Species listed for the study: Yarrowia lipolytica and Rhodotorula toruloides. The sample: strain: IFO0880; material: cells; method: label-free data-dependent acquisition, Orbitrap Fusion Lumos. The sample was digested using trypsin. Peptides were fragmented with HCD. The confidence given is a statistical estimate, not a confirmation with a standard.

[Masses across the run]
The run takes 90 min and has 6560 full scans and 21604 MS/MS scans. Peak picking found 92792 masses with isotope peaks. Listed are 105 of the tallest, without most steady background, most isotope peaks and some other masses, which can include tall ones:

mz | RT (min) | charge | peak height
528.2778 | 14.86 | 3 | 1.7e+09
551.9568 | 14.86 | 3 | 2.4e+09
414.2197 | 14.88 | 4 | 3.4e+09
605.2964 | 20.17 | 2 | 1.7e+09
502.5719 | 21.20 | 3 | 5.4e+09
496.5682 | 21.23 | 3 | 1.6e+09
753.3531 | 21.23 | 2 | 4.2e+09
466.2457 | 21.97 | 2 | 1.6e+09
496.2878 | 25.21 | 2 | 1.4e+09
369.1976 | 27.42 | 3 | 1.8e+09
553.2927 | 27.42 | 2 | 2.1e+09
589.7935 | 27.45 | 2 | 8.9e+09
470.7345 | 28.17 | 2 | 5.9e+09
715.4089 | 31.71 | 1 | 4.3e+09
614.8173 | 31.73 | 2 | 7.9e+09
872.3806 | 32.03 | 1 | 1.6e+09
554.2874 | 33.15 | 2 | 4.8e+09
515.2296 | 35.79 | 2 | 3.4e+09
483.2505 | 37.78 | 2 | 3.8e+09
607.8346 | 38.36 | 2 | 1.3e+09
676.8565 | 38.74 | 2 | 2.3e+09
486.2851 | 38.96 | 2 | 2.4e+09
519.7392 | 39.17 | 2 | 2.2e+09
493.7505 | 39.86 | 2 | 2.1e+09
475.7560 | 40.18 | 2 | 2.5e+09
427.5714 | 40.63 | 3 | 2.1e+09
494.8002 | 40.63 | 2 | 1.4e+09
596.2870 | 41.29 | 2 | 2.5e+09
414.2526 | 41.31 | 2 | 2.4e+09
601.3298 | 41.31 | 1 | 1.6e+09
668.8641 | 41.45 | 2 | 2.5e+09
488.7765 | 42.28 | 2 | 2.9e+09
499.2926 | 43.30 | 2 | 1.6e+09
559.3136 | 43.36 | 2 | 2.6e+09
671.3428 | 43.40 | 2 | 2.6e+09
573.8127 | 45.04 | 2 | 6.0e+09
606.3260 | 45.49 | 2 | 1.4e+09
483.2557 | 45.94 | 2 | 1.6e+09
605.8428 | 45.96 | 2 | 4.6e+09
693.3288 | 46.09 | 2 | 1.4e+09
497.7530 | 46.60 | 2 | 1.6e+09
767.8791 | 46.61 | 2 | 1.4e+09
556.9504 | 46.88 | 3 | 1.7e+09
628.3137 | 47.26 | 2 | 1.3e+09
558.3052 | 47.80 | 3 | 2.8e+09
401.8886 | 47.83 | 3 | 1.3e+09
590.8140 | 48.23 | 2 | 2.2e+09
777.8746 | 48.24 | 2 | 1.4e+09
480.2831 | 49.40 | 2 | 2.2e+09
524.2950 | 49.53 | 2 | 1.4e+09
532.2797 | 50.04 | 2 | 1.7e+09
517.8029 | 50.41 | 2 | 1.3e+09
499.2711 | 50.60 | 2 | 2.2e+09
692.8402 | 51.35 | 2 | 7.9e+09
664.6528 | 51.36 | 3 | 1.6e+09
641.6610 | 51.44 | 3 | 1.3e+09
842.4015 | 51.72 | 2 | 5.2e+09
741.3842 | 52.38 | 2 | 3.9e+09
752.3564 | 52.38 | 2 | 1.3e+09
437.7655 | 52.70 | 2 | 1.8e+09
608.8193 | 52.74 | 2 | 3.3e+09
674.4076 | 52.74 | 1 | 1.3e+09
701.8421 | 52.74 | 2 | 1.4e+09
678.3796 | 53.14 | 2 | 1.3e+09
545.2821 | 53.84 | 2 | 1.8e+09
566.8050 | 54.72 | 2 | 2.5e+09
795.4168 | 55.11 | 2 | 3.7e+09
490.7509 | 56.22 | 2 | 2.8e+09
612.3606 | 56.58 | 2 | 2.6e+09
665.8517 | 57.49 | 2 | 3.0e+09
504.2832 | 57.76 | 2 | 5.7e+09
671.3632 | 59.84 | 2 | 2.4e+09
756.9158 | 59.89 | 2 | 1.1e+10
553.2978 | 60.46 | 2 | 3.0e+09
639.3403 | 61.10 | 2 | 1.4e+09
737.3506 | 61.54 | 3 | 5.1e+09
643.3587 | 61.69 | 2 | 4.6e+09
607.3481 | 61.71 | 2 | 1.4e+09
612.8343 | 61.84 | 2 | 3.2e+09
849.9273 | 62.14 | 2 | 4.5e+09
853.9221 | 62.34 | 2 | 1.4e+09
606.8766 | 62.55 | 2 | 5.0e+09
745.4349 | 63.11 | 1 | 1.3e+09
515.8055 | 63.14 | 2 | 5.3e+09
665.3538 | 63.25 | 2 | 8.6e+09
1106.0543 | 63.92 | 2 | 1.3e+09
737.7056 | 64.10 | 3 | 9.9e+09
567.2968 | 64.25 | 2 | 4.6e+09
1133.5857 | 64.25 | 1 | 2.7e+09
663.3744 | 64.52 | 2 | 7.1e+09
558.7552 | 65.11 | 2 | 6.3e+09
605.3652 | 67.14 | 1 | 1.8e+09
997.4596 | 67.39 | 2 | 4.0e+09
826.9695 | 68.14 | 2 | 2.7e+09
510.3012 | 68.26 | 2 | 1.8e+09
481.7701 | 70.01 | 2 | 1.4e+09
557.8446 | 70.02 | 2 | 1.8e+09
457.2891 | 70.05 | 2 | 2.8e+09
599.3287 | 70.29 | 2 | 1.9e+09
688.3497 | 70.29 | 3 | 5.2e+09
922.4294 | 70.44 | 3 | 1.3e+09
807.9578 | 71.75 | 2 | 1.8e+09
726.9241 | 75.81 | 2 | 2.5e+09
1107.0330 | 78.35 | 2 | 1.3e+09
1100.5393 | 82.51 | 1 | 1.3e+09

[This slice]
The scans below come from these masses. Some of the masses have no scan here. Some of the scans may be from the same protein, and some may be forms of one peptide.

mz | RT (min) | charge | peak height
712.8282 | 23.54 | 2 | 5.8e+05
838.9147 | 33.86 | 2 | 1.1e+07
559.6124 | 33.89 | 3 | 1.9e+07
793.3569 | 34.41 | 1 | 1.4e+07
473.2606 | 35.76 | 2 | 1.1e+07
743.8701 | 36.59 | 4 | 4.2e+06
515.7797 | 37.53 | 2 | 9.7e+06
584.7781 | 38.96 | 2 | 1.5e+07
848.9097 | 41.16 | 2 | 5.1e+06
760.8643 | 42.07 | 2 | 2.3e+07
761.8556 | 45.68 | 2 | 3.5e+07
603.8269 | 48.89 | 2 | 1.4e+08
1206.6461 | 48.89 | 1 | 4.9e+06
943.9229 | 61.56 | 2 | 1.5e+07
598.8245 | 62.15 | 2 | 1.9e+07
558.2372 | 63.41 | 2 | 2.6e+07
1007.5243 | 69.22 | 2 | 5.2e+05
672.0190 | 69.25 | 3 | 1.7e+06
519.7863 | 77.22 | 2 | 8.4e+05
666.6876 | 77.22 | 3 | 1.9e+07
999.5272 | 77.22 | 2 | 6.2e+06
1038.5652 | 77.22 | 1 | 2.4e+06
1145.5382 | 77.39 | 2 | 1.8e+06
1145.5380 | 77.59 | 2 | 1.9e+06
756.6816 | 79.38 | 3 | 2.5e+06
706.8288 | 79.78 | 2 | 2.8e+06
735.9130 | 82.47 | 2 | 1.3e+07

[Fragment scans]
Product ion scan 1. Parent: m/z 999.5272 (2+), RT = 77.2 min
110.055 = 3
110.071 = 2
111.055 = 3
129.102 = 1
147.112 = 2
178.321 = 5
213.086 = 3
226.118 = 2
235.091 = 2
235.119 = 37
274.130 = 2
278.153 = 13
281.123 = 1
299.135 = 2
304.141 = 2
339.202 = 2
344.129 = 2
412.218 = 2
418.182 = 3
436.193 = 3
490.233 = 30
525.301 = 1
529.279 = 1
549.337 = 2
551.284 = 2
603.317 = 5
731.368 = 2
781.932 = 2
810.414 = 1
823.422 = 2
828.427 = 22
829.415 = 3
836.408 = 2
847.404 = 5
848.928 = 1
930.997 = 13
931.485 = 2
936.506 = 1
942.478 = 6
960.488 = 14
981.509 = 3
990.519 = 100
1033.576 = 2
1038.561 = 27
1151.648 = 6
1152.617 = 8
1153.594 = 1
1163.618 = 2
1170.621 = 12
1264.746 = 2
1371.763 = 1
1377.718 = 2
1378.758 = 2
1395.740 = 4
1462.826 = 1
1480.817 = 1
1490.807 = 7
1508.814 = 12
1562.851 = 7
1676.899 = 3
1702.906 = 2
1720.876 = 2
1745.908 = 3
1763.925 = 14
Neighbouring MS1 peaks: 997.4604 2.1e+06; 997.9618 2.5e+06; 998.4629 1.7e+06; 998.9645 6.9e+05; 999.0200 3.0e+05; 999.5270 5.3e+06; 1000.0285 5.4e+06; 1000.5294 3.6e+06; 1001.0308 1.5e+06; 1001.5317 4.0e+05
Fragment ions:
m/z 147.112: y(1) +K
m/z 278.153: y(2) +M
m/z 490.233: y(4) +PD
m/z 603.317: y(5) +L
m/z 731.368: y(7) +GA
m/z 828.427: y(8) +P
m/z 1038.561: y(10) +PL
m/z 1151.648: y(11) +L
m/z 1378.758: y(13) +NL
m/z 1562.851: y(15) +PS
m/z 781.932: y(15)^2
m/z 1676.899: y(16) +N
m/z 1763.925: y(17) +S
m/z 930.997: y(18)^2 +P
m/z 235.119: b(2) +HP
m/z 436.193: b(4) +SN
m/z 847.404: b(8)
m/z 960.488: b(9) +L
m/z 529.279: b(10)^2 +P
m/z 1170.621: b(11) +L
m/z 1395.740: b(14) +PGA
m/z 1508.814: b(15) +L
m/z 129.102: y(1)-H2O
m/z 810.414: y(8)-H2O
m/z 1745.908: y(17)-H2O
m/z 304.141: b(3)-H2O
m/z 418.182: b(4)-H2O
m/z 942.478: b(9)-H2O
m/z 1152.617: b(11)-H2O
m/z 1153.594: b(11)-NH3
m/z 1377.718: b(14)-H2O
m/z 1490.807: b(15)-H2O
m/z 1702.906: b(17)-H2O
m/z 1480.817: a(15)
m/z 990.519: parent-H2O^2
m/z 213.086: internal PD
m/z 226.118: internal PGA
m/z 281.123: internal PSN-H2O
m/z 299.135: internal PSN
m/z 339.202: internal LPGA
m/z 344.129: internal PDM
m/z 412.218: internal PSNL
m/z 525.301: internal PSNLL
m/z 549.337: internal PLPGAL
m/z 551.284: internal PGALPD
m/z 110.071: H immonium
Potential peptides:
  HPSNPSNLLPLPGALPDMK, 0.99

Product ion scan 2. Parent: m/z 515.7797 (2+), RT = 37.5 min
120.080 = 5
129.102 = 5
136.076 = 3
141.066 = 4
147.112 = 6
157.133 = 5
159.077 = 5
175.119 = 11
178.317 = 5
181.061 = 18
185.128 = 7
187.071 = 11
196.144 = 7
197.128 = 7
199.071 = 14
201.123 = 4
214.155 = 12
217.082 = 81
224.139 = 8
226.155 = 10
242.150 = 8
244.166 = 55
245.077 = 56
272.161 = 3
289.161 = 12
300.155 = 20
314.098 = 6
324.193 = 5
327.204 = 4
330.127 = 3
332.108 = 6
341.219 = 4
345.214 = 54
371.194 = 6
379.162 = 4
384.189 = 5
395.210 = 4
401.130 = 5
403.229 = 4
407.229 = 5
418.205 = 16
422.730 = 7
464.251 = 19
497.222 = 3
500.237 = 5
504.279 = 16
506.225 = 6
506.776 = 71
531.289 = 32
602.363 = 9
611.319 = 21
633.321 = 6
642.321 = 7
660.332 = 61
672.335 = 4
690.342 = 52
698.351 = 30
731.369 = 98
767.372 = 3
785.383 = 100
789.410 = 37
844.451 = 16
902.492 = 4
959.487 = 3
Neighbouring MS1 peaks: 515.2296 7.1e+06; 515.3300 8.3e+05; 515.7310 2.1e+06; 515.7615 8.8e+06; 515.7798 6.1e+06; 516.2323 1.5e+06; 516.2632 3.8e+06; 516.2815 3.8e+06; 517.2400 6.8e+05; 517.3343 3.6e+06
Fragment ions:
m/z 175.119: y(1) +R
m/z 403.229: y(3) +LD
m/z 504.279: y(4) +T
m/z 633.321: y(5) +E
m/z 690.342: y(6) +G
m/z 789.410: y(7) +V
m/z 395.210: y(7)^2
m/z 902.492: y(8) +L
m/z 242.150: b(2) +QL
m/z 341.219: b(3) +V
m/z 672.335: y(6)-H2O
m/z 224.139: b(2)-H2O
m/z 324.193: b(3)-NH3
m/z 214.155: a(2)
m/z 506.776: parent-H2O^2
Potential peptides:
  QLVGETLDR, 0.99
Another precursor seems to contribute: DESSFGYPK/2 at m/z 515.23, with y(1) 147.112, y(2) 244.166, b(2) 245.077, b(3) 332.108, y(3) 407.229, y(4) 464.251, y(5) 611.319, y(6) 698.351, y(7) 785.383

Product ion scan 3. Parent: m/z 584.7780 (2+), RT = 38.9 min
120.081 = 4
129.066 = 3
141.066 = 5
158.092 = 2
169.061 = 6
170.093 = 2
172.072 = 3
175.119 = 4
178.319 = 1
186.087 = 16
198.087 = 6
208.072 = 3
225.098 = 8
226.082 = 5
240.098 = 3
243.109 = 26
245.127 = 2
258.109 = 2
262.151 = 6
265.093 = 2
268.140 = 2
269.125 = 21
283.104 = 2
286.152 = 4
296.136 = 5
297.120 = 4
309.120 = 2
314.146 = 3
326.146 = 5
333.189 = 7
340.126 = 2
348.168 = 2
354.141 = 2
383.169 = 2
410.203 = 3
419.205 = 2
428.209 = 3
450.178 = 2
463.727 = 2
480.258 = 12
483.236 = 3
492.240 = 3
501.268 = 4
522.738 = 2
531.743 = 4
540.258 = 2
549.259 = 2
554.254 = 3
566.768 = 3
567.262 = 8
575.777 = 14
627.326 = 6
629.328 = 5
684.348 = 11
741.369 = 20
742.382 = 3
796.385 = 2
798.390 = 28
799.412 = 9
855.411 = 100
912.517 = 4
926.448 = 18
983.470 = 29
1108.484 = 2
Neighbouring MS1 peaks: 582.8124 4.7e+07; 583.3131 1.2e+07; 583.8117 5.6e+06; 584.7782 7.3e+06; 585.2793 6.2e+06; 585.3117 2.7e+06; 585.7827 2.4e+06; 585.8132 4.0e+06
Fragment ions:
m/z 175.119: y(1) +R
m/z 262.151: y(2) +S
m/z 333.189: y(3) +A
m/z 480.258: y(4) +F
m/z 627.326: y(5) +F
m/z 684.348: y(6) +G
m/z 741.369: y(7) +G
m/z 798.390: y(8) +G
m/z 855.411: y(9) +G
m/z 428.209: y(9)^2
m/z 926.448: y(10) +A
m/z 463.727: y(10)^2
m/z 983.470: y(11) +G
m/z 492.240: y(11)^2
m/z 549.259: y(12)^2 +N
m/z 186.087: b(2) +AN
m/z 243.109: b(3) +G
m/z 314.146: b(4) +A
m/z 245.127: y(2)-NH3
m/z 419.205: y(9)-H2O^2
m/z 483.236: y(11)-H2O^2
m/z 540.258: y(12)-H2O^2
m/z 169.061: b(2)-NH3
m/z 225.098: b(3)-H2O
m/z 226.082: b(3)-NH3
m/z 296.136: b(4)-H2O
m/z 297.120: b(4)-NH3
m/z 354.141: b(5)-NH3
m/z 158.092: a(2)
m/z 286.152: a(4)
m/z 575.777: parent-H2O^2
m/z 129.066: internal GA
m/z 172.072: internal NG
m/z 120.081: F immonium
Potential peptides:
  ANGAGGGGFFASR, 0.99

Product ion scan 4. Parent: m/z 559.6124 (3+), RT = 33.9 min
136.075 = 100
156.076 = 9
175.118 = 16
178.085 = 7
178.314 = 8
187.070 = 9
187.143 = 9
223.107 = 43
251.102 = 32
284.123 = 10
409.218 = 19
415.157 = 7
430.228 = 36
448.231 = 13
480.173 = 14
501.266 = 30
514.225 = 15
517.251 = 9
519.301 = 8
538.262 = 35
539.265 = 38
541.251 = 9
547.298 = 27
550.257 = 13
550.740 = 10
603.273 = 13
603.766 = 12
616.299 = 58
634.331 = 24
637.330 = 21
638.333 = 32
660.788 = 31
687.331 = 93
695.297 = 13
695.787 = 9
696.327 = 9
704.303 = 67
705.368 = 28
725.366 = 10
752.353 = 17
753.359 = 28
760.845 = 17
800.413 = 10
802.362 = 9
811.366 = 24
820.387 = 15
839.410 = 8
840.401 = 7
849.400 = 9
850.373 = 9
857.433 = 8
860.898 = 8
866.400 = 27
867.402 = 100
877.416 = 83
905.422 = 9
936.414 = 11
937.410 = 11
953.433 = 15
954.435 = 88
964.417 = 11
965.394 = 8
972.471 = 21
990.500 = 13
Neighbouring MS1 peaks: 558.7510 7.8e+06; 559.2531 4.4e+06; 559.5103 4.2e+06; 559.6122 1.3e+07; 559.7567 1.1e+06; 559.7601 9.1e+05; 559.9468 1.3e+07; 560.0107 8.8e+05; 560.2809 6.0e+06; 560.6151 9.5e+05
Fragment ions:
m/z 430.228: y(4)
m/z 501.266: y(5) +A
m/z 616.299: y(6) +D
m/z 687.331: y(7) +A
m/z 800.413: y(8) +L
m/z 857.433: y(9) +G
m/z 972.471: y(10) +D
m/z 448.231: b(3) +RQY
m/z 547.298: b(4) +V
m/z 634.331: b(5) +S
m/z 705.368: b(6) +A
m/z 820.387: b(7) +D
m/z 877.416: b(8) +G
m/z 990.500: b(9) +L
m/z 840.401: y(9)-NH3
m/z 752.353: y(15)-NH3^2
m/z 519.301: a(4)
m/z 187.070: internal AD
m/z 284.123: internal DAP
m/z 136.075: Y immonium
Potential peptides:
  RQYVSADGLADAPADK, 0.99
Another precursor seems to contribute: YSNDVESFR/2 at m/z 558.75, with y(1) 175.118, b(2) 251.102, y(3) 409.218, b(4) 480.173, y(4) 538.262, y(5) 637.330, y(7) 866.400, y(8) 953.433

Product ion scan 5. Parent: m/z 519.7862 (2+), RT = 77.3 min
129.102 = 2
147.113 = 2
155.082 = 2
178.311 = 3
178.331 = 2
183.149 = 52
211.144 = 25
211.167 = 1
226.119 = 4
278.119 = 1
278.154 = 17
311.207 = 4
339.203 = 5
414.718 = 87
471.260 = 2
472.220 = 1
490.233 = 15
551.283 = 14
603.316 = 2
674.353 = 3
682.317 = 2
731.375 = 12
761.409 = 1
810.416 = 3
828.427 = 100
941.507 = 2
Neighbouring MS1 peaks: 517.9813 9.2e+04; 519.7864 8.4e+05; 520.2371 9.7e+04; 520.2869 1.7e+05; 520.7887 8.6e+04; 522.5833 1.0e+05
Relative to scan 1, this peptide measures about 959.48 Da lighter. The two peak together, so the shorter may have broken off the longer in the ion source. Recurring here: that scan's y(1), y(2), y(4), y(5), y(7) and y(8). Shifted by that mass: scan 1's b(11) to 211.144 (b(2) here).
Fragment ions:
m/z 147.113: y(1) +K
m/z 278.154: y(2) +M
m/z 490.233: y(4) +PD
m/z 603.316: y(5) +L
m/z 674.353: y(6) +A
m/z 731.375: y(7) +G
m/z 828.427: y(8) +P
m/z 414.718: y(8)^2
m/z 941.507: y(9) +L
m/z 471.260: y(9)^2
m/z 211.144: b(2) +PL
m/z 129.102: y(1)-H2O
m/z 472.220: y(4)-H2O
m/z 810.416: y(8)-H2O
m/z 183.149: a(2)
m/z 155.082: internal PG
m/z 226.119: internal PGA
m/z 339.203: internal LPGA
m/z 551.283: internal PGALPD
Potential peptides:
  PLPGALPDMK, 0.99

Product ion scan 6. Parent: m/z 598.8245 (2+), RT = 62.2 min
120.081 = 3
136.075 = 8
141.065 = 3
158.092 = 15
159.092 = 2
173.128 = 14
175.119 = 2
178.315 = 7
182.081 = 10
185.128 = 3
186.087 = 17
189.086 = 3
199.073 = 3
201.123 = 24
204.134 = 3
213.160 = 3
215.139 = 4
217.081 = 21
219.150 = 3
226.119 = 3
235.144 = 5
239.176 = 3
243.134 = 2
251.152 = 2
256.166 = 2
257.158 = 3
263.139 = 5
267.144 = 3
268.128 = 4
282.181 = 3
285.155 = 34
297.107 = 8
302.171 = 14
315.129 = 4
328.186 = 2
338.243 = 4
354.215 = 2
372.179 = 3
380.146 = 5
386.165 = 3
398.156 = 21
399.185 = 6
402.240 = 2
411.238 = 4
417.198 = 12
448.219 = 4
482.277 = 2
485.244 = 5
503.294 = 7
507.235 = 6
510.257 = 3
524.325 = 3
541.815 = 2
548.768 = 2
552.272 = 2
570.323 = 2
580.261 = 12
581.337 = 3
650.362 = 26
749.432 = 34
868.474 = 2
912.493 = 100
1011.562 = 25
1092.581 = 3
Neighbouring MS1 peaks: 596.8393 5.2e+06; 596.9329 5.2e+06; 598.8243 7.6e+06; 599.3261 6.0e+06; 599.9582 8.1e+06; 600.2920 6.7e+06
Fragment ions:
m/z 175.119: y(1) +R
m/z 503.294: y(4) +TNL
m/z 650.362: y(5) +F
m/z 749.432: y(6) +V
m/z 912.493: y(7) +Y
m/z 1011.562: y(8) +V
m/z 186.087: b(2) +NA
m/z 285.155: b(3) +V
m/z 448.219: b(4) +Y
m/z 267.144: b(3)-H2O
m/z 268.128: b(3)-NH3
m/z 158.092: a(2)
m/z 257.158: a(3)
m/z 235.144: internal VY-CO
m/z 263.139: internal VY
m/z 120.081: F immonium
m/z 136.075: Y immonium
Potential peptides:
  NAVYVFTNLR, 0.99

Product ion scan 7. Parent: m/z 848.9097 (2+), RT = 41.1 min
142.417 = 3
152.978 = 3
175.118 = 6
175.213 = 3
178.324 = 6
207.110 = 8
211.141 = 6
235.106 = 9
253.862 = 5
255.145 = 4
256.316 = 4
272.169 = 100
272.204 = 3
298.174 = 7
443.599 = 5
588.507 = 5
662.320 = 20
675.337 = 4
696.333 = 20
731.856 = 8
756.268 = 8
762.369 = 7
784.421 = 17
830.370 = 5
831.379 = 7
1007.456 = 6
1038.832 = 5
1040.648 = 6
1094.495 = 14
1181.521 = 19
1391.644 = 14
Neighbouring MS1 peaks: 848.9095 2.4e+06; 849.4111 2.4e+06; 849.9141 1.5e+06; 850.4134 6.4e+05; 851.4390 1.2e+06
Fragment ions:
m/z 175.118: y(1) +R
m/z 675.337: y(7)
m/z 762.369: y(8) +S
m/z 1007.456: y(11) +SSA
m/z 1094.495: y(12) +S
m/z 1181.521: y(13) +S
m/z 1391.644: y(15) +PL
m/z 696.333: y(15)^2
m/z 731.856: y(16)^2 +A
m/z 235.106: b(2) +SF
m/z 207.110: a(2)
m/z 298.174: internal PLS
Potential peptides:
  SFAPLSSSSASGSSTPAR, 0.90

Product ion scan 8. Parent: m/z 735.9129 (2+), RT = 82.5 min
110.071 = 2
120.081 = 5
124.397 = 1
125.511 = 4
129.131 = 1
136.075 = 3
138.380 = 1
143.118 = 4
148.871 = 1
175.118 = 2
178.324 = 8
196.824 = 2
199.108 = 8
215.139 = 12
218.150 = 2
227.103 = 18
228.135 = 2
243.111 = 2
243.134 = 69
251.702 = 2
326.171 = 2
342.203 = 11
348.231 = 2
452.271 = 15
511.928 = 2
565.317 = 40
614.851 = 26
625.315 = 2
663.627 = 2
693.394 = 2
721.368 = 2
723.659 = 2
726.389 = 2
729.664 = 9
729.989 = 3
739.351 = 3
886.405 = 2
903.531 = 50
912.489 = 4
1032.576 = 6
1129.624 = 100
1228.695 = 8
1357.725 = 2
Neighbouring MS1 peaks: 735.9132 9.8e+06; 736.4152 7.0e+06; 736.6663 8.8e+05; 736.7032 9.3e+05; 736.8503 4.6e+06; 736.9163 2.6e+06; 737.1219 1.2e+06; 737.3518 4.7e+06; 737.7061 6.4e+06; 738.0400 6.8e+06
Fragment ions:
m/z 218.150: y(2) +AK
m/z 693.394: y(6)
m/z 903.531: y(8) +PL
m/z 452.271: y(8)^2
m/z 1032.576: y(9) +E
m/z 1129.624: y(10) +P
m/z 565.317: y(10)^2
m/z 1228.695: y(11) +V
m/z 614.851: y(11)^2
m/z 243.134: b(2) +IE
m/z 342.203: b(3) +V
m/z 215.139: a(2)
m/z 199.108: internal PE-CO
m/z 227.103: internal PE
m/z 228.135: internal LN
m/z 326.171: internal EVP
m/z 120.081: F immonium
Potential peptides:
  IEVPEPLNTFIAK, 0.99

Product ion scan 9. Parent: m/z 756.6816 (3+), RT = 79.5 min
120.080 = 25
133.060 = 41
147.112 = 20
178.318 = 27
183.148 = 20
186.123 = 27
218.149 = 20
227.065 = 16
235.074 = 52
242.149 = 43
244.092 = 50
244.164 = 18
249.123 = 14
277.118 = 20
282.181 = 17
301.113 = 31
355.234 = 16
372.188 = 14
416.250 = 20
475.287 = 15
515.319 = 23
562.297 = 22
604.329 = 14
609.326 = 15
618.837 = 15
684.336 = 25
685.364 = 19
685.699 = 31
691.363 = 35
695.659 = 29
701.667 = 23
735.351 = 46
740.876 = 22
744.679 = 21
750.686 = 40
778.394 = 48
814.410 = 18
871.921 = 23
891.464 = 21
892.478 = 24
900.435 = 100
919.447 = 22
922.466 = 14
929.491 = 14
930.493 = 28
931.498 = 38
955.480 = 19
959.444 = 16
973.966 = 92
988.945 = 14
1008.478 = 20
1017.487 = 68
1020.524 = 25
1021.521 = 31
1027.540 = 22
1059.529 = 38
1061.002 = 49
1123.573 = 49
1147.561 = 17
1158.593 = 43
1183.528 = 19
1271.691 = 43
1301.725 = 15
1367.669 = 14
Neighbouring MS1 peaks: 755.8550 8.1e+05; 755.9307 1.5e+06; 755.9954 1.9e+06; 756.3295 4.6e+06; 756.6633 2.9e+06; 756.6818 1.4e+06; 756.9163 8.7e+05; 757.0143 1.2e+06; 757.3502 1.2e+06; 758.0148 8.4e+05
Fragment ions:
m/z 147.112: y(1) +K
m/z 218.149: y(2) +A
m/z 416.250: y(4) +PT
m/z 515.319: y(5) +V
m/z 959.444: y(8) +TC[+125.0477]D
m/z 1183.528: y(10) +SH
m/z 1367.669: y(12) +AL
m/z 684.336: y(12)^2
m/z 740.876: y(13)^2 +I
m/z 814.410: y(14)^2 +F
m/z 871.921: y(15)^2 +D
m/z 900.435: y(16)^2 +G
m/z 973.966: y(17)^2 +F
m/z 1017.487: y(18)^2 +S
m/z 1061.002: y(19)^2 +S
m/z 235.074: b(2) +M[+15.9949]S
m/z 1008.478: y(18)-H2O^2
m/z 735.351: parent-CH4SO^3
m/z 750.686: parent-H2O^3
m/z 120.080: F immonium
Potential peptides:
  M[+15.9949]SSFGDFIALSHTC[+125.0477]DVPTAK, 0.99

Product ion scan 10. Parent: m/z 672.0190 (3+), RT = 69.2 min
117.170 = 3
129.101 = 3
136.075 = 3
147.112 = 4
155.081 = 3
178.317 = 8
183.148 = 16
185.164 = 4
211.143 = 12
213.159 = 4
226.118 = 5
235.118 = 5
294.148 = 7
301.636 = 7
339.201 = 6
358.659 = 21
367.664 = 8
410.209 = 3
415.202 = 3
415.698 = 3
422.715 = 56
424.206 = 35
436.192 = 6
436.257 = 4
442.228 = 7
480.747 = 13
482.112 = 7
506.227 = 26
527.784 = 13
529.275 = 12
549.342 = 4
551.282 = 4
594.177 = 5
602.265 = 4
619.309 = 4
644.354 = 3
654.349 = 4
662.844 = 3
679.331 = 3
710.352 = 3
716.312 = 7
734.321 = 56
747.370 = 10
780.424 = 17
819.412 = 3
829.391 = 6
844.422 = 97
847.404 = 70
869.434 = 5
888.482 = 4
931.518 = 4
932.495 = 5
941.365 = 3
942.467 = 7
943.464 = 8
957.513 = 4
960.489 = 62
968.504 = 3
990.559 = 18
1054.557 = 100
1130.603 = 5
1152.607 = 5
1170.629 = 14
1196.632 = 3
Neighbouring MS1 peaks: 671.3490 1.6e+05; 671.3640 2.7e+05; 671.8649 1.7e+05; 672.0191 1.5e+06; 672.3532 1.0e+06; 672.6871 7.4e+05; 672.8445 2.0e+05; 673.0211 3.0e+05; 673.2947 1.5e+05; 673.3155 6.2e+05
Compared with scan 1, this peptide measures about 16.00 Da heavier. The peaks in common include that scan's b(2), b(4), b(8), b(9), b(10)^2, b(11) and y(1). Moved by the same mass: scan 1's y(2) to 294.148, y(4) to 506.227, y(5) to 619.309, y(7) to 747.370, y(8) to 844.422.
Fragment ions:
m/z 147.112: y(1) +K
m/z 294.148: y(2) +M[+15.9949]
m/z 506.227: y(4) +PD
m/z 619.309: y(5) +L
m/z 747.370: y(7) +GA
m/z 844.422: y(8) +P
m/z 422.715: y(8)^2
m/z 957.513: y(9) +L
m/z 1054.557: y(10) +P
m/z 527.784: y(10)^2
m/z 235.118: b(2) +HP
m/z 436.192: b(4) +SN
m/z 734.321: b(7) +PSN
m/z 367.664: b(7)^2
m/z 847.404: b(8) +L
m/z 424.206: b(8)^2
m/z 960.489: b(9) +L
m/z 480.747: b(9)^2
m/z 529.275: b(10)^2 +P
m/z 1170.629: b(11) +L
m/z 129.101: y(1)-H2O
m/z 442.228: y(4)-CH4SO
m/z 780.424: y(8)-CH4SO
m/z 990.559: y(10)-CH4SO
m/z 602.265: b(6)-H2O
m/z 301.636: b(6)-H2O^2
m/z 716.312: b(7)-H2O
m/z 358.659: b(7)-H2O^2
m/z 829.391: b(8)-H2O
m/z 415.202: b(8)-H2O^2
m/z 943.464: b(9)-NH3
m/z 1152.607: b(11)-H2O
m/z 819.412: a(8)
m/z 932.495: a(9)
m/z 155.081: internal PG
m/z 183.148: internal LP-CO
m/z 211.143: internal LP
m/z 226.118: internal PGA
m/z 339.201: internal LPGA
m/z 436.257: internal PLPGA
m/z 549.342: internal PLPGAL
m/z 551.282: internal PGALPD
Potential peptides:
  HPSNPSNLLPLPGALPDM[+15.9949]K, 0.99

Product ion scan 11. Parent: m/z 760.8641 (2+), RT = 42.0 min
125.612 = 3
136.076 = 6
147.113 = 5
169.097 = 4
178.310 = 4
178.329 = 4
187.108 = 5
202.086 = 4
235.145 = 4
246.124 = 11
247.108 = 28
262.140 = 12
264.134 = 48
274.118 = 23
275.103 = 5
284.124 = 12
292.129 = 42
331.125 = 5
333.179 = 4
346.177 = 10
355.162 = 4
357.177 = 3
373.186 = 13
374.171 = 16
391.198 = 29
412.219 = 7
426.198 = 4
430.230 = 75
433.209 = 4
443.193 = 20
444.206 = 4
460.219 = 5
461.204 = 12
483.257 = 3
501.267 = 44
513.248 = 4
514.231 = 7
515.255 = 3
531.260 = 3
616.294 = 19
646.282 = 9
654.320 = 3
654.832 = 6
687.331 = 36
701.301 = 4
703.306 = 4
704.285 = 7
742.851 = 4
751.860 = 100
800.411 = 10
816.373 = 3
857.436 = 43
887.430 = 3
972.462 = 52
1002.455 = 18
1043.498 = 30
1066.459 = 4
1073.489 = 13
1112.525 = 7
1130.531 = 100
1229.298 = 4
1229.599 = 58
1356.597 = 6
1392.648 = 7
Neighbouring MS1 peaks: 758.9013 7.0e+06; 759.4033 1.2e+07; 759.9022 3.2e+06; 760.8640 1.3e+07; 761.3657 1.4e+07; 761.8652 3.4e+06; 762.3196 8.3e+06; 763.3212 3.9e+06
Compared with scan 4, this peptide measures about 156.10 Da lighter. Shared peaks include scan 4's y(4), y(5), y(6), y(7), y(8), y(9) and y(10). Moved by the same mass: scan 4's b(3) to 292.129 (b(2) here), b(4) to 391.198 (b(3) here).
Fragment ions:
m/z 147.113: y(1) +K
m/z 262.140: y(2) +D
m/z 333.179: y(3) +A
m/z 430.230: y(4) +P
m/z 501.267: y(5) +A
m/z 616.294: y(6) +D
m/z 687.331: y(7) +A
m/z 800.411: y(8) +L
m/z 857.436: y(9) +G
m/z 972.462: y(10) +D
m/z 1043.498: y(11) +A
m/z 1130.531: y(12) +S
m/z 1229.599: y(13) +V
m/z 292.129: b(2) +QY
m/z 391.198: b(3) +V
m/z 412.219: y(4)-H2O
m/z 483.257: y(5)-H2O
m/z 513.248: y(11)-H2O^2
m/z 1112.525: y(12)-H2O
m/z 274.118: b(2)-H2O
m/z 275.103: b(2)-NH3
m/z 373.186: b(3)-H2O
m/z 374.171: b(3)-NH3
m/z 460.219: b(4)-H2O
m/z 461.204: b(4)-NH3
m/z 531.260: b(5)-H2O
m/z 646.282: b(6)-H2O
m/z 703.306: b(7)-H2O
m/z 704.285: b(7)-NH3
m/z 887.430: b(9)-H2O
m/z 1002.455: b(10)-H2O
m/z 1073.489: b(11)-H2O
m/z 1356.597: b(14)-H2O
m/z 264.134: a(2)
m/z 751.860: parent-H2O^2
m/z 169.097: internal AP
m/z 187.108: internal VS
m/z 284.124: internal DAP
m/z 331.125: internal SADG
m/z 355.162: internal ADAP
m/z 357.177: internal ADGL
m/z 136.076: Y immonium
Potential peptides:
  QYVSADGLADAPADK, 0.99

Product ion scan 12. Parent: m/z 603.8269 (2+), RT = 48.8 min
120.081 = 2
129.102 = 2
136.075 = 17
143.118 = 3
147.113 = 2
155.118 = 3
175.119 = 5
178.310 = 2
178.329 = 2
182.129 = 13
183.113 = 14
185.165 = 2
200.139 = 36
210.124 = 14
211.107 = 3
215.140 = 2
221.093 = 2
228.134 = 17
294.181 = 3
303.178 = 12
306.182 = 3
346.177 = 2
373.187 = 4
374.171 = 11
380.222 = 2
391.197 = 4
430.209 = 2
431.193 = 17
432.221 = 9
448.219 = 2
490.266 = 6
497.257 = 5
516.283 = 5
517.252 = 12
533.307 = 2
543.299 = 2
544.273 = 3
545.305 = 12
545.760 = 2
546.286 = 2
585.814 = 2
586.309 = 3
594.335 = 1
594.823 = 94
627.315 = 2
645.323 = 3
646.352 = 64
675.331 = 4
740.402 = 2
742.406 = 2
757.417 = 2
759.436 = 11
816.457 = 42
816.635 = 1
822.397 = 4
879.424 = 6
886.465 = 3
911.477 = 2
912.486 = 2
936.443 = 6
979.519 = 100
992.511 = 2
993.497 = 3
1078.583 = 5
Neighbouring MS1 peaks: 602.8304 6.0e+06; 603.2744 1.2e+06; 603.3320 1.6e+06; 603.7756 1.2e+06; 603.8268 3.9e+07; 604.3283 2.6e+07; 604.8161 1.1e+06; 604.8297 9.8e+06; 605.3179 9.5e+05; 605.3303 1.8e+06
Fragment ions:
m/z 175.119: y(1) +R
m/z 303.178: y(2) +Q
m/z 432.221: y(3) +E
m/z 545.305: y(4) +L
m/z 646.352: y(5) +T
m/z 759.436: y(6) +I
m/z 380.222: y(6)^2
m/z 816.457: y(7) +G
m/z 979.519: y(8) +Y
m/z 490.266: y(8)^2
m/z 1078.583: y(9) +V
m/z 228.134: b(2) +QV
m/z 391.197: b(3) +Y
m/z 448.219: b(4) +G
m/z 742.406: y(6)-NH3
m/z 210.124: b(2)-H2O
m/z 211.107: b(2)-NH3
m/z 373.187: b(3)-H2O
m/z 374.171: b(3)-NH3
m/z 430.209: b(4)-H2O
m/z 431.193: b(4)-NH3
m/z 544.273: b(5)-NH3
m/z 645.323: b(6)-NH3
m/z 886.465: b(8)-H2O
m/z 200.139: a(2)
m/z 594.823: parent-H2O^2
m/z 215.140: internal IT
m/z 221.093: internal YG
m/z 136.075: Y immonium
Potential peptides:
  QVYGITLEQR, 0.99

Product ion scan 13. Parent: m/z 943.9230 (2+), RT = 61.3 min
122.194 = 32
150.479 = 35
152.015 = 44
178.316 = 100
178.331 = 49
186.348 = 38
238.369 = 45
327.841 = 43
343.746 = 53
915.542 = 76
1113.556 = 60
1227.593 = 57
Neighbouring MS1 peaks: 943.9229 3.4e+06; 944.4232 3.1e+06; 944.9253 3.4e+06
Fragment ions:
m/z 1113.556: y(9)
m/z 1227.593: y(10) +N
Potential peptides:
  AQSDEENFDEAVTLYR, 0.60

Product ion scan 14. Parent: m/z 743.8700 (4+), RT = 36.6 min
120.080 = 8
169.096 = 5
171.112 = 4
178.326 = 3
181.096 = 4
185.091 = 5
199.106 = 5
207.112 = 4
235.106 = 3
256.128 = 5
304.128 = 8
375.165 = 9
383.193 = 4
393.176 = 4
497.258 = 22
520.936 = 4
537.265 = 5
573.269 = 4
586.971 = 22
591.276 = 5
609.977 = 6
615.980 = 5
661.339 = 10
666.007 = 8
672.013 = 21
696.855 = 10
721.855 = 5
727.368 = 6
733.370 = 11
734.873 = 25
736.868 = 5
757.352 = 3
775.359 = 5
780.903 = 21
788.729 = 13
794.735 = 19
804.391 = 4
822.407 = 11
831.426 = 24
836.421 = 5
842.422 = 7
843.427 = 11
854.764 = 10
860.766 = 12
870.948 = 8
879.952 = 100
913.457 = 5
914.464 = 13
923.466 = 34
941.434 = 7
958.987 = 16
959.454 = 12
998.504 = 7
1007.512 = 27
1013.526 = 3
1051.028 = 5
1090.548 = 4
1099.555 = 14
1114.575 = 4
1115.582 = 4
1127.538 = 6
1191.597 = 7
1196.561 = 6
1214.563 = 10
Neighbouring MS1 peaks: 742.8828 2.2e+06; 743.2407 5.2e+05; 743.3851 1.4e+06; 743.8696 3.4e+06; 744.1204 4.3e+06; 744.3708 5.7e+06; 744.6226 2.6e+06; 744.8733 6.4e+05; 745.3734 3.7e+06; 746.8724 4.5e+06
Fragment ions:
m/z 661.339: y(12)^2
m/z 696.855: y(13)^2 +A
m/z 497.258: y(14)^3 +P
m/z 780.903: y(15)^2 +A
m/z 520.936: y(15)^3
m/z 831.426: y(16)^2 +T
m/z 879.952: y(17)^2 +P
m/z 586.971: y(17)^3
m/z 923.466: y(18)^2 +S
m/z 615.980: y(18)^3
m/z 958.987: y(19)^2 +A
m/z 1007.512: y(20)^2 +P
m/z 672.013: y(20)^3
m/z 1051.028: y(21)^2 +S
m/z 1099.555: y(22)^2 +P
m/z 733.370: y(22)^3
m/z 1191.597: y(24)^2 +PS
m/z 794.735: y(24)^3
m/z 860.766: y(26)^3 +PT
m/z 913.457: y(28)^3 +SA
m/z 235.106: b(2) +FS
m/z 393.176: b(4) +SA
m/z 591.276: b(6) +PT
m/z 775.359: b(8) +PS
m/z 959.454: b(10) +PS
m/z 1127.538: b(12) +PA
m/z 1214.563: b(13) +S
m/z 736.868: y(14)-NH3^2
m/z 870.948: y(17)-H2O^2
m/z 914.464: y(18)-H2O^2
m/z 998.504: y(20)-H2O^2
m/z 1090.548: y(22)-H2O^2
m/z 304.128: b(3)-H2O
m/z 375.165: b(4)-H2O
m/z 573.269: b(6)-H2O
m/z 757.352: b(8)-H2O
m/z 941.434: b(10)-H2O
m/z 1196.561: b(13)-H2O
m/z 207.112: a(2)
m/z 169.096: internal AP
m/z 171.112: internal PT-CO
m/z 181.096: internal PT-H2O
m/z 185.091: internal PS
m/z 199.106: internal PT
m/z 256.128: internal SAP
m/z 383.193: internal PTPS
m/z 537.265: internal PSPSPA
m/z 120.080: F immonium
Potential peptides:
  FSSAPTPSPSPASPTAPAGSATSHVH[+15.9949]RPTR, 0.20
  FSSAPTPSPSPASPTAPAGSATSH[+15.9949]VHRPTR, 0.20
Localization is not certain.

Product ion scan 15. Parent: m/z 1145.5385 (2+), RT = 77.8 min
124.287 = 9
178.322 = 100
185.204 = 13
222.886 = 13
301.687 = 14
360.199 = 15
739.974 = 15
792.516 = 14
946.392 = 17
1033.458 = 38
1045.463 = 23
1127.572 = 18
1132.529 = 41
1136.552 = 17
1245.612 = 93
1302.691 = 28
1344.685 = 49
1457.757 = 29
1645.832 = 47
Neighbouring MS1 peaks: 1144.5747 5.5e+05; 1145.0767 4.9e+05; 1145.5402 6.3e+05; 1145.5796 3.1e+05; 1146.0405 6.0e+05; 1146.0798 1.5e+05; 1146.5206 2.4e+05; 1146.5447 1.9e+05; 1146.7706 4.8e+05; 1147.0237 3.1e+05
Fragment ions:
m/z 1033.458: y(9)
m/z 1132.529: y(10) +V
m/z 1245.612: y(11) +L
m/z 1344.685: y(12) +V
m/z 1457.757: y(13) +L
m/z 1645.832: y(15) +GM
m/z 946.392: b(9)
m/z 1045.463: b(10) +V
Potential peptides:
  DQESGQGMLVLVNTMQDEPAK, 0.90

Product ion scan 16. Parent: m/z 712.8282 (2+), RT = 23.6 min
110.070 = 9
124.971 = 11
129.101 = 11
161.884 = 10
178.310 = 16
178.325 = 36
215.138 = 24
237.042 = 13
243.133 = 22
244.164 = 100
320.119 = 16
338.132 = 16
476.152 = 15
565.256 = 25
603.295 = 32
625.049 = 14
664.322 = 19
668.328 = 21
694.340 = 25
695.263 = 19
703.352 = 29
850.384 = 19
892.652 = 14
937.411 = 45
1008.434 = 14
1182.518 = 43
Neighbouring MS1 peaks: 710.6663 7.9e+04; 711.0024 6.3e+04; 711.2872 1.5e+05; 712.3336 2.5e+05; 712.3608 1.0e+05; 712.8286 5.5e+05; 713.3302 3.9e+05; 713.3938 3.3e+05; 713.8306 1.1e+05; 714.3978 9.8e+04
Fragment ions:
m/z 565.256: y(5)
m/z 664.322: y(6) +V
m/z 850.384: y(8) +DA
m/z 937.411: y(9) +S
m/z 1182.518: y(12) +SSA
m/z 243.133: b(2) +LE
m/z 215.138: a(2)
Potential peptides:
  LESSASDAVSESSR, 0.90

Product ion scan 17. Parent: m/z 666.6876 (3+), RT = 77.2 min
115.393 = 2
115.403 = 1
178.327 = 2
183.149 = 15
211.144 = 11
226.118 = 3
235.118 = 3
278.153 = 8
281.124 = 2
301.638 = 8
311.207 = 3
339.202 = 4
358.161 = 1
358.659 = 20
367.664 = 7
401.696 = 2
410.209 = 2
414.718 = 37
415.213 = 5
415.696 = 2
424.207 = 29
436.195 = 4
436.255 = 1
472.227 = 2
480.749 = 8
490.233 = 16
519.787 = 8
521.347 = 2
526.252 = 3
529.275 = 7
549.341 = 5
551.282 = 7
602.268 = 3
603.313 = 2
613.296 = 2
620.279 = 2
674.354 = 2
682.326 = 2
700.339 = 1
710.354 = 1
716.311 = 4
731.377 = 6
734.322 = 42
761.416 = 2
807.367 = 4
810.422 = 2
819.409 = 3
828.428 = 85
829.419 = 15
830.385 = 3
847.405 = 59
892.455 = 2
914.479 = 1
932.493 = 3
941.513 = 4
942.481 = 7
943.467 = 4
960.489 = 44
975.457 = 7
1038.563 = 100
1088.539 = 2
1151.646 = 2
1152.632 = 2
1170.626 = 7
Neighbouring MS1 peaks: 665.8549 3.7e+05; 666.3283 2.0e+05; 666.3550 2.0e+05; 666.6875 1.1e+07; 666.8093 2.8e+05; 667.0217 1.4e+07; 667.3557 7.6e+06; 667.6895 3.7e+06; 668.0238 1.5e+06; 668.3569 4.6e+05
The same neutral mass as scan 1, in a different charge state and at about the same time. The peaks in common include scan 1's b(11), y(2), y(4), y(5), y(7), y(8), y(10) and y(11).
Fragment ions:
m/z 278.153: y(2) +MK
m/z 490.233: y(4) +PD
m/z 603.313: y(5) +L
m/z 674.354: y(6) +A
m/z 731.377: y(7) +G
m/z 828.428: y(8) +P
m/z 414.718: y(8)^2
m/z 941.513: y(9) +L
m/z 1038.563: y(10) +P
m/z 519.787: y(10)^2
m/z 1151.646: y(11) +L
m/z 235.118: b(2) +HP
m/z 436.195: b(4) +SN
m/z 620.279: b(6) +PS
m/z 734.322: b(7) +N
m/z 367.664: b(7)^2
m/z 847.405: b(8) +L
m/z 424.207: b(8)^2
m/z 960.489: b(9) +L
m/z 480.749: b(9)^2
m/z 529.275: b(10)^2 +P
m/z 1170.626: b(11) +L
m/z 472.227: y(4)-H2O
m/z 810.422: y(8)-H2O
m/z 602.268: b(6)-H2O
m/z 301.638: b(6)-H2O^2
m/z 716.311: b(7)-H2O
m/z 358.659: b(7)-H2O^2
m/z 830.385: b(8)-NH3
m/z 415.696: b(8)-NH3^2
m/z 942.481: b(9)-H2O
m/z 943.467: b(9)-NH3
m/z 819.409: a(8)
m/z 932.493: a(9)
m/z 183.149: internal LP-CO
m/z 211.144: internal LP
m/z 226.118: internal PGA
m/z 339.202: internal LPGA
m/z 436.255: internal PLPGA
m/z 549.341: internal PLPGAL
m/z 551.282: internal PGALPD
Potential peptides:
  HPSNPSNLLPLPGALPDMK, 0.99

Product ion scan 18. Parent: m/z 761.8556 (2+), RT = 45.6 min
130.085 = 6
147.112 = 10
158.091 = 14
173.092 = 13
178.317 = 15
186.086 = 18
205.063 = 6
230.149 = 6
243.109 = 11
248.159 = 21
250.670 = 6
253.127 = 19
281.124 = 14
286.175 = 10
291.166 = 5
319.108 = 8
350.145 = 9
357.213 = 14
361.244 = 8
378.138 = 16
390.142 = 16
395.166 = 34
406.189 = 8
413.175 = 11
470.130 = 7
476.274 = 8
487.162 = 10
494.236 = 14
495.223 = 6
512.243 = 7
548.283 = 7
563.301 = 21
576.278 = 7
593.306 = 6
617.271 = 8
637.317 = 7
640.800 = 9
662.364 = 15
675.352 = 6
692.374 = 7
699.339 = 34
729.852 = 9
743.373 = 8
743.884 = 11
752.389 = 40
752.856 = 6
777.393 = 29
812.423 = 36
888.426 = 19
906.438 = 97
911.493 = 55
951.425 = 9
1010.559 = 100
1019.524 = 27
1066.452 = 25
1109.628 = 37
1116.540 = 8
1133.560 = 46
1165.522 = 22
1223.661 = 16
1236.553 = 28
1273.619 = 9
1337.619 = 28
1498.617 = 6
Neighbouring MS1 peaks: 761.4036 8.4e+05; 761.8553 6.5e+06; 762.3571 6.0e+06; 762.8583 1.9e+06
Fragment ions:
m/z 147.112: y(1) +K
m/z 248.159: y(2) +T
m/z 361.244: y(3) +I
m/z 476.274: y(4) +D
m/z 563.301: y(5) +S
m/z 662.364: y(6) +V
m/z 777.393: y(7) +D
m/z 906.438: y(8) +E
m/z 1019.524: y(9) +I
m/z 1133.560: y(10) +N
m/z 640.800: y(11)^2 +M[+15.9949]
m/z 1337.619: y(12) +G
m/z 186.086: b(2) +NA
m/z 243.109: b(3) +G
m/z 390.142: b(4) +M[+15.9949]
m/z 617.271: b(6) +NI
m/z 130.085: y(1)-NH3
m/z 230.149: y(2)-H2O
m/z 888.426: y(8)-H2O
m/z 1116.540: y(10)-NH3
m/z 1273.619: y(12)-CH4SO
m/z 487.162: b(5)-NH3
m/z 158.091: a(2)
m/z 729.852: parent-CH4SO^2
m/z 752.856: parent-H2O^2
m/z 319.108: internal GM[+15.9949]N
Potential peptides:
  NAGM[+15.9949]NIEDVSDITK, 0.99

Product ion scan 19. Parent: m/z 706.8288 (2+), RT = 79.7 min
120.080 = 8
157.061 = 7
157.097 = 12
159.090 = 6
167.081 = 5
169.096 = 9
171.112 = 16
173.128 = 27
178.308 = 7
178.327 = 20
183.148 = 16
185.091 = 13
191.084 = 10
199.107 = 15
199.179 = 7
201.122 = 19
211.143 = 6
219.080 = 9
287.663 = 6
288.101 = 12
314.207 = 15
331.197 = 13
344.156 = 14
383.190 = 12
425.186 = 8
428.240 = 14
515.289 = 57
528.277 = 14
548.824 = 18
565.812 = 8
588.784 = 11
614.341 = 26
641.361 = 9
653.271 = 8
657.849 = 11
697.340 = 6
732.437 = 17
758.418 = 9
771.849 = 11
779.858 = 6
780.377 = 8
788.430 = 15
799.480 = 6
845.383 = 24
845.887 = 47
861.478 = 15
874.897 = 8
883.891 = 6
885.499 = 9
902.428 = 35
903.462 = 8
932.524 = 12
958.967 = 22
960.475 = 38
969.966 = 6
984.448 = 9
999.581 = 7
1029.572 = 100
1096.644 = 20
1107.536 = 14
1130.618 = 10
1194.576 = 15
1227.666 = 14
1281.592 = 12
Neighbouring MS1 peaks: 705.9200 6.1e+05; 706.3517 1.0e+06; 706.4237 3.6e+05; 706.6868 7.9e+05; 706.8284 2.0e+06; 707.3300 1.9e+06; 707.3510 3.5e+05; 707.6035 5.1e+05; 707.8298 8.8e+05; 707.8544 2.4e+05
Fragment ions:
m/z 344.156: y(3) +SHT
m/z 528.277: y(5) +AL
m/z 641.361: y(6) +I
m/z 788.430: y(7) +F
m/z 903.462: y(8) +D
m/z 960.475: y(9) +G
m/z 1107.536: y(10) +F
m/z 1194.576: y(11) +S
m/z 219.080: b(2) +MS
m/z 588.784: y(11)-H2O^2
m/z 288.101: b(3)-H2O
m/z 191.084: a(2)
m/z 120.080: F immonium
Potential peptides:
  MSSFGDFIALSHT, 0.99

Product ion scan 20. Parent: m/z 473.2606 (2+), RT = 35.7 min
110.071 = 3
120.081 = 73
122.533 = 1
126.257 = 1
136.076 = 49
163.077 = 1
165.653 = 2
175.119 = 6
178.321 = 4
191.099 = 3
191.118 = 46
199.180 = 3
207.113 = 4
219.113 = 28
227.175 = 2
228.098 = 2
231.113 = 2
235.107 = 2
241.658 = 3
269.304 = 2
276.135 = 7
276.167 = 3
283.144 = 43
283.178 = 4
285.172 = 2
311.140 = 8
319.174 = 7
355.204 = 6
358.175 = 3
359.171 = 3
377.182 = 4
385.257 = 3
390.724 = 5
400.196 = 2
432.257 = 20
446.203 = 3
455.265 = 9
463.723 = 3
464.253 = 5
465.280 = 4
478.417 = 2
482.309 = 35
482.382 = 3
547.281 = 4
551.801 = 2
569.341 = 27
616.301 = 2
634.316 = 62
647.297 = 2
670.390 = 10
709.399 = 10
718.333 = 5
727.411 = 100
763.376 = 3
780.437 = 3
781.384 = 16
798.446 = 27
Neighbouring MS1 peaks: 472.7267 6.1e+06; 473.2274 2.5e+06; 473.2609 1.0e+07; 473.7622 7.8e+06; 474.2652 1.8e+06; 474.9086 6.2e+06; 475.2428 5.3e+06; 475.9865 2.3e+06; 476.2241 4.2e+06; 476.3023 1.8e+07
Fragment ions:
m/z 175.119: y(1) +R
m/z 385.257: y(3) +PL
m/z 482.309: y(4) +P
m/z 241.658: y(4)^2
m/z 569.341: y(5) +S
m/z 285.172: y(5)^2
m/z 670.390: y(6) +T
m/z 727.411: y(7) +G
m/z 798.446: y(8) +A
m/z 219.113: b(2) +FA
m/z 276.135: b(3) +G
m/z 377.182: b(4) +T
m/z 465.280: y(4)-NH3
m/z 276.167: y(5)-H2O^2
m/z 709.399: y(7)-H2O
m/z 355.204: y(7)-H2O^2
m/z 780.437: y(8)-H2O
m/z 390.724: y(8)-H2O^2
m/z 359.171: b(4)-H2O
m/z 446.203: b(5)-H2O
m/z 191.118: a(2)
m/z 464.253: parent-H2O^2
m/z 120.081: F immonium
Potential peptides:
  FAGTSPPLR, 0.99

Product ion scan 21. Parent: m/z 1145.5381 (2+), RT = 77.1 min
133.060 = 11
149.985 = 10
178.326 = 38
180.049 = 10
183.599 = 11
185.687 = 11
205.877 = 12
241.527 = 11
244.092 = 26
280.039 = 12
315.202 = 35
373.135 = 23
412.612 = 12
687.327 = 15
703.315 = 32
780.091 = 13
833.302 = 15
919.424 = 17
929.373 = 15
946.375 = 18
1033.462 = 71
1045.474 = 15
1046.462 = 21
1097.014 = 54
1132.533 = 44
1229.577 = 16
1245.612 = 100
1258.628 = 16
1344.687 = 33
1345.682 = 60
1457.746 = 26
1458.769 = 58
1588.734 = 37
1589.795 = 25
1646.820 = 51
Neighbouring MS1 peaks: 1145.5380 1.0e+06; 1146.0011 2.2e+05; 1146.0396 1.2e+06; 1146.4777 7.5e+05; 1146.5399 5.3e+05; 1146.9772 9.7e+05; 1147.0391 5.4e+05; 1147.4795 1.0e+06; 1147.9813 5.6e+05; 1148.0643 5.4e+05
Same precursor as scan 15. The peaks in common include scan 15's b(9), b(10), y(9), y(10), y(11), y(12) and y(13).
Fragment ions:
m/z 315.202: y(3) +PAK
m/z 687.327: y(6) +QDE
m/z 919.424: y(8) +TM
m/z 1033.462: y(9) +N
m/z 1132.533: y(10) +V
m/z 1245.612: y(11) +L
m/z 1344.687: y(12) +V
m/z 1457.746: y(13) +L
m/z 244.092: b(2) +DQ
m/z 373.135: b(3) +E
m/z 833.302: b(8)
m/z 946.375: b(9) +L
m/z 1045.474: b(10) +V
m/z 929.373: b(9)-NH3
Potential peptides:
  DQESGQGMLVLVNTMQDEPAK, 0.99

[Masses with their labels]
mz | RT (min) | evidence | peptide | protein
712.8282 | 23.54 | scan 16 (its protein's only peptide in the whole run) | LESSASDAVSESSR | BY PROTMAP: gi|647396983|emb|CDR39750.1| RHTO0S04e08636g1_1 [Rhodosporidium toruloides] (A0A0K3C7N1) (rests on one peptide)
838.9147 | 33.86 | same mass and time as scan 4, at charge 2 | RQYVSADGLADAPADK | Cytidine deaminase-like protein (A0A0K3CA69)
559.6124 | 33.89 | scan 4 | RQYVSADGLADAPADK | Cytidine deaminase-like protein (A0A0K3CA69)
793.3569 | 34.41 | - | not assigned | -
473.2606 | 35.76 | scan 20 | FAGTSPPLR | Rho-GAP domain-containing protein (A0A0K3CJ88)
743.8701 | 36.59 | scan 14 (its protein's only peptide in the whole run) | FSSAPTPSPSPASPTAPAGSATSHVH[+15.9949]RPTR (only a guess) | Ubiquinol-cytochrome c chaperone domain-containing protein (A0A2T0AFE4), if the peptide is right (rests on one peptide)
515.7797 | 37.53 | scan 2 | QLVGETLDR | NEDD8-activating enzyme E1 regulatory subunit (A0A2T0A2C8)
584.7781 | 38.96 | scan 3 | ANGAGGGGFFASR | Rho-GAP domain-containing protein (A0A0K3CJ88)
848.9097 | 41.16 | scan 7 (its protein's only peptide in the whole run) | SFAPLSSSSASGSSTPAR | non-specific serine/threonine protein kinase (A0A0K3CCE8) (rests on one peptide)
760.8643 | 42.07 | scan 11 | QYVSADGLADAPADK | Cytidine deaminase-like protein (A0A0K3CA69)
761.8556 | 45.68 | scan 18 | NAGM[+15.9949]NIEDVSDITK | Cytidine deaminase-like protein (A0A0K3CA69)
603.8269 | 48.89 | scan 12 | QVYGITLEQR | Cytidine deaminase-like protein (A0A0K3CA69)
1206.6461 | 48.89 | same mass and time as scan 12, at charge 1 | QVYGITLEQR | Cytidine deaminase-like protein (A0A0K3CA69)
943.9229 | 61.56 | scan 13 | AQSDEENFDEAVTLYR (uncertain) | NEDD8-activating enzyme E1 regulatory subunit (A0A2T0A2C8), if the peptide is right
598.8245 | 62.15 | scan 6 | NAVYVFTNLR | Cytidine deaminase-like protein (A0A0K3CA69)
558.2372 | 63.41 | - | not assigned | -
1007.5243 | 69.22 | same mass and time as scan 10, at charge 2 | HPSNPSNLLPLPGALPDM[+15.9949]K | NEDD8-activating enzyme E1 regulatory subunit (A0A2T0A2C8)
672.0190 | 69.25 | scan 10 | HPSNPSNLLPLPGALPDM[+15.9949]K | NEDD8-activating enzyme E1 regulatory subunit (A0A2T0A2C8)
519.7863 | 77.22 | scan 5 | PLPGALPDMK | NEDD8-activating enzyme E1 regulatory subunit (A0A2T0A2C8)
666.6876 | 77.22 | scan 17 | HPSNPSNLLPLPGALPDMK | NEDD8-activating enzyme E1 regulatory subunit (A0A2T0A2C8)
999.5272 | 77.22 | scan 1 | HPSNPSNLLPLPGALPDMK | NEDD8-activating enzyme E1 regulatory subunit (A0A2T0A2C8)
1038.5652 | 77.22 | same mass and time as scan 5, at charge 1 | PLPGALPDMK | NEDD8-activating enzyme E1 regulatory subunit (A0A2T0A2C8)
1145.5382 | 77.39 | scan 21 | DQESGQGMLVLVNTMQDEPAK | Non-structural maintenance of chromosomes element 1 homolog (A0A0K3C7C2)
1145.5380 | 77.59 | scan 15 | DQESGQGMLVLVNTMQDEPAK | Non-structural maintenance of chromosomes element 1 homolog (A0A0K3C7C2)
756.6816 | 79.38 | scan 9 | M[+15.9949]SSFGDFIALSHTC[+125.0477]DVPTAK | Cytidine deaminase-like protein (A0A0K3CA69)
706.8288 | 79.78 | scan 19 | MSSFGDFIALSHT | Cytidine deaminase-like protein (A0A0K3CA69)
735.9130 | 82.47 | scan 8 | IEVPEPLNTFIAK | Non-structural maintenance of chromosomes element 1 homolog (A0A0K3C7C2)

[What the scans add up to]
- Scans 1, 2, 5, 10 and 17: 3 peptides of NEDD8-activating enzyme E1 regulatory subunit (AAT19DRAFT_9503, A0A2T0A2C8). These scans cover residues 349-367 and 393-401 of its 599 residues. Scan 13 may belong here too.
- Scans 3 and 20: 2 peptides of Rho-GAP domain-containing protein (FGENESH: predicted gene_11.86, A0A0K3CJ88). These scans cover residues 536-544 and 572-584 of its 788 residues.
- Scans 4, 6, 9, 11, 12, 18 and 19: 7 peptides of Cytidine deaminase-like protein (FGENESH: predicted gene_2.450, A0A0K3CA69). These scans cover residues 45-58, 197-212, 332-351, 400-409 and 606-615 of its 619 residues.
- Scans 8, 15 and 21: 2 peptides of Non-structural maintenance of chromosomes element 1 homolog (FGENESH: predicted gene_1.438, A0A0K3C7C2). These scans cover residues 563-575 and 592-612 of its 2597 residues.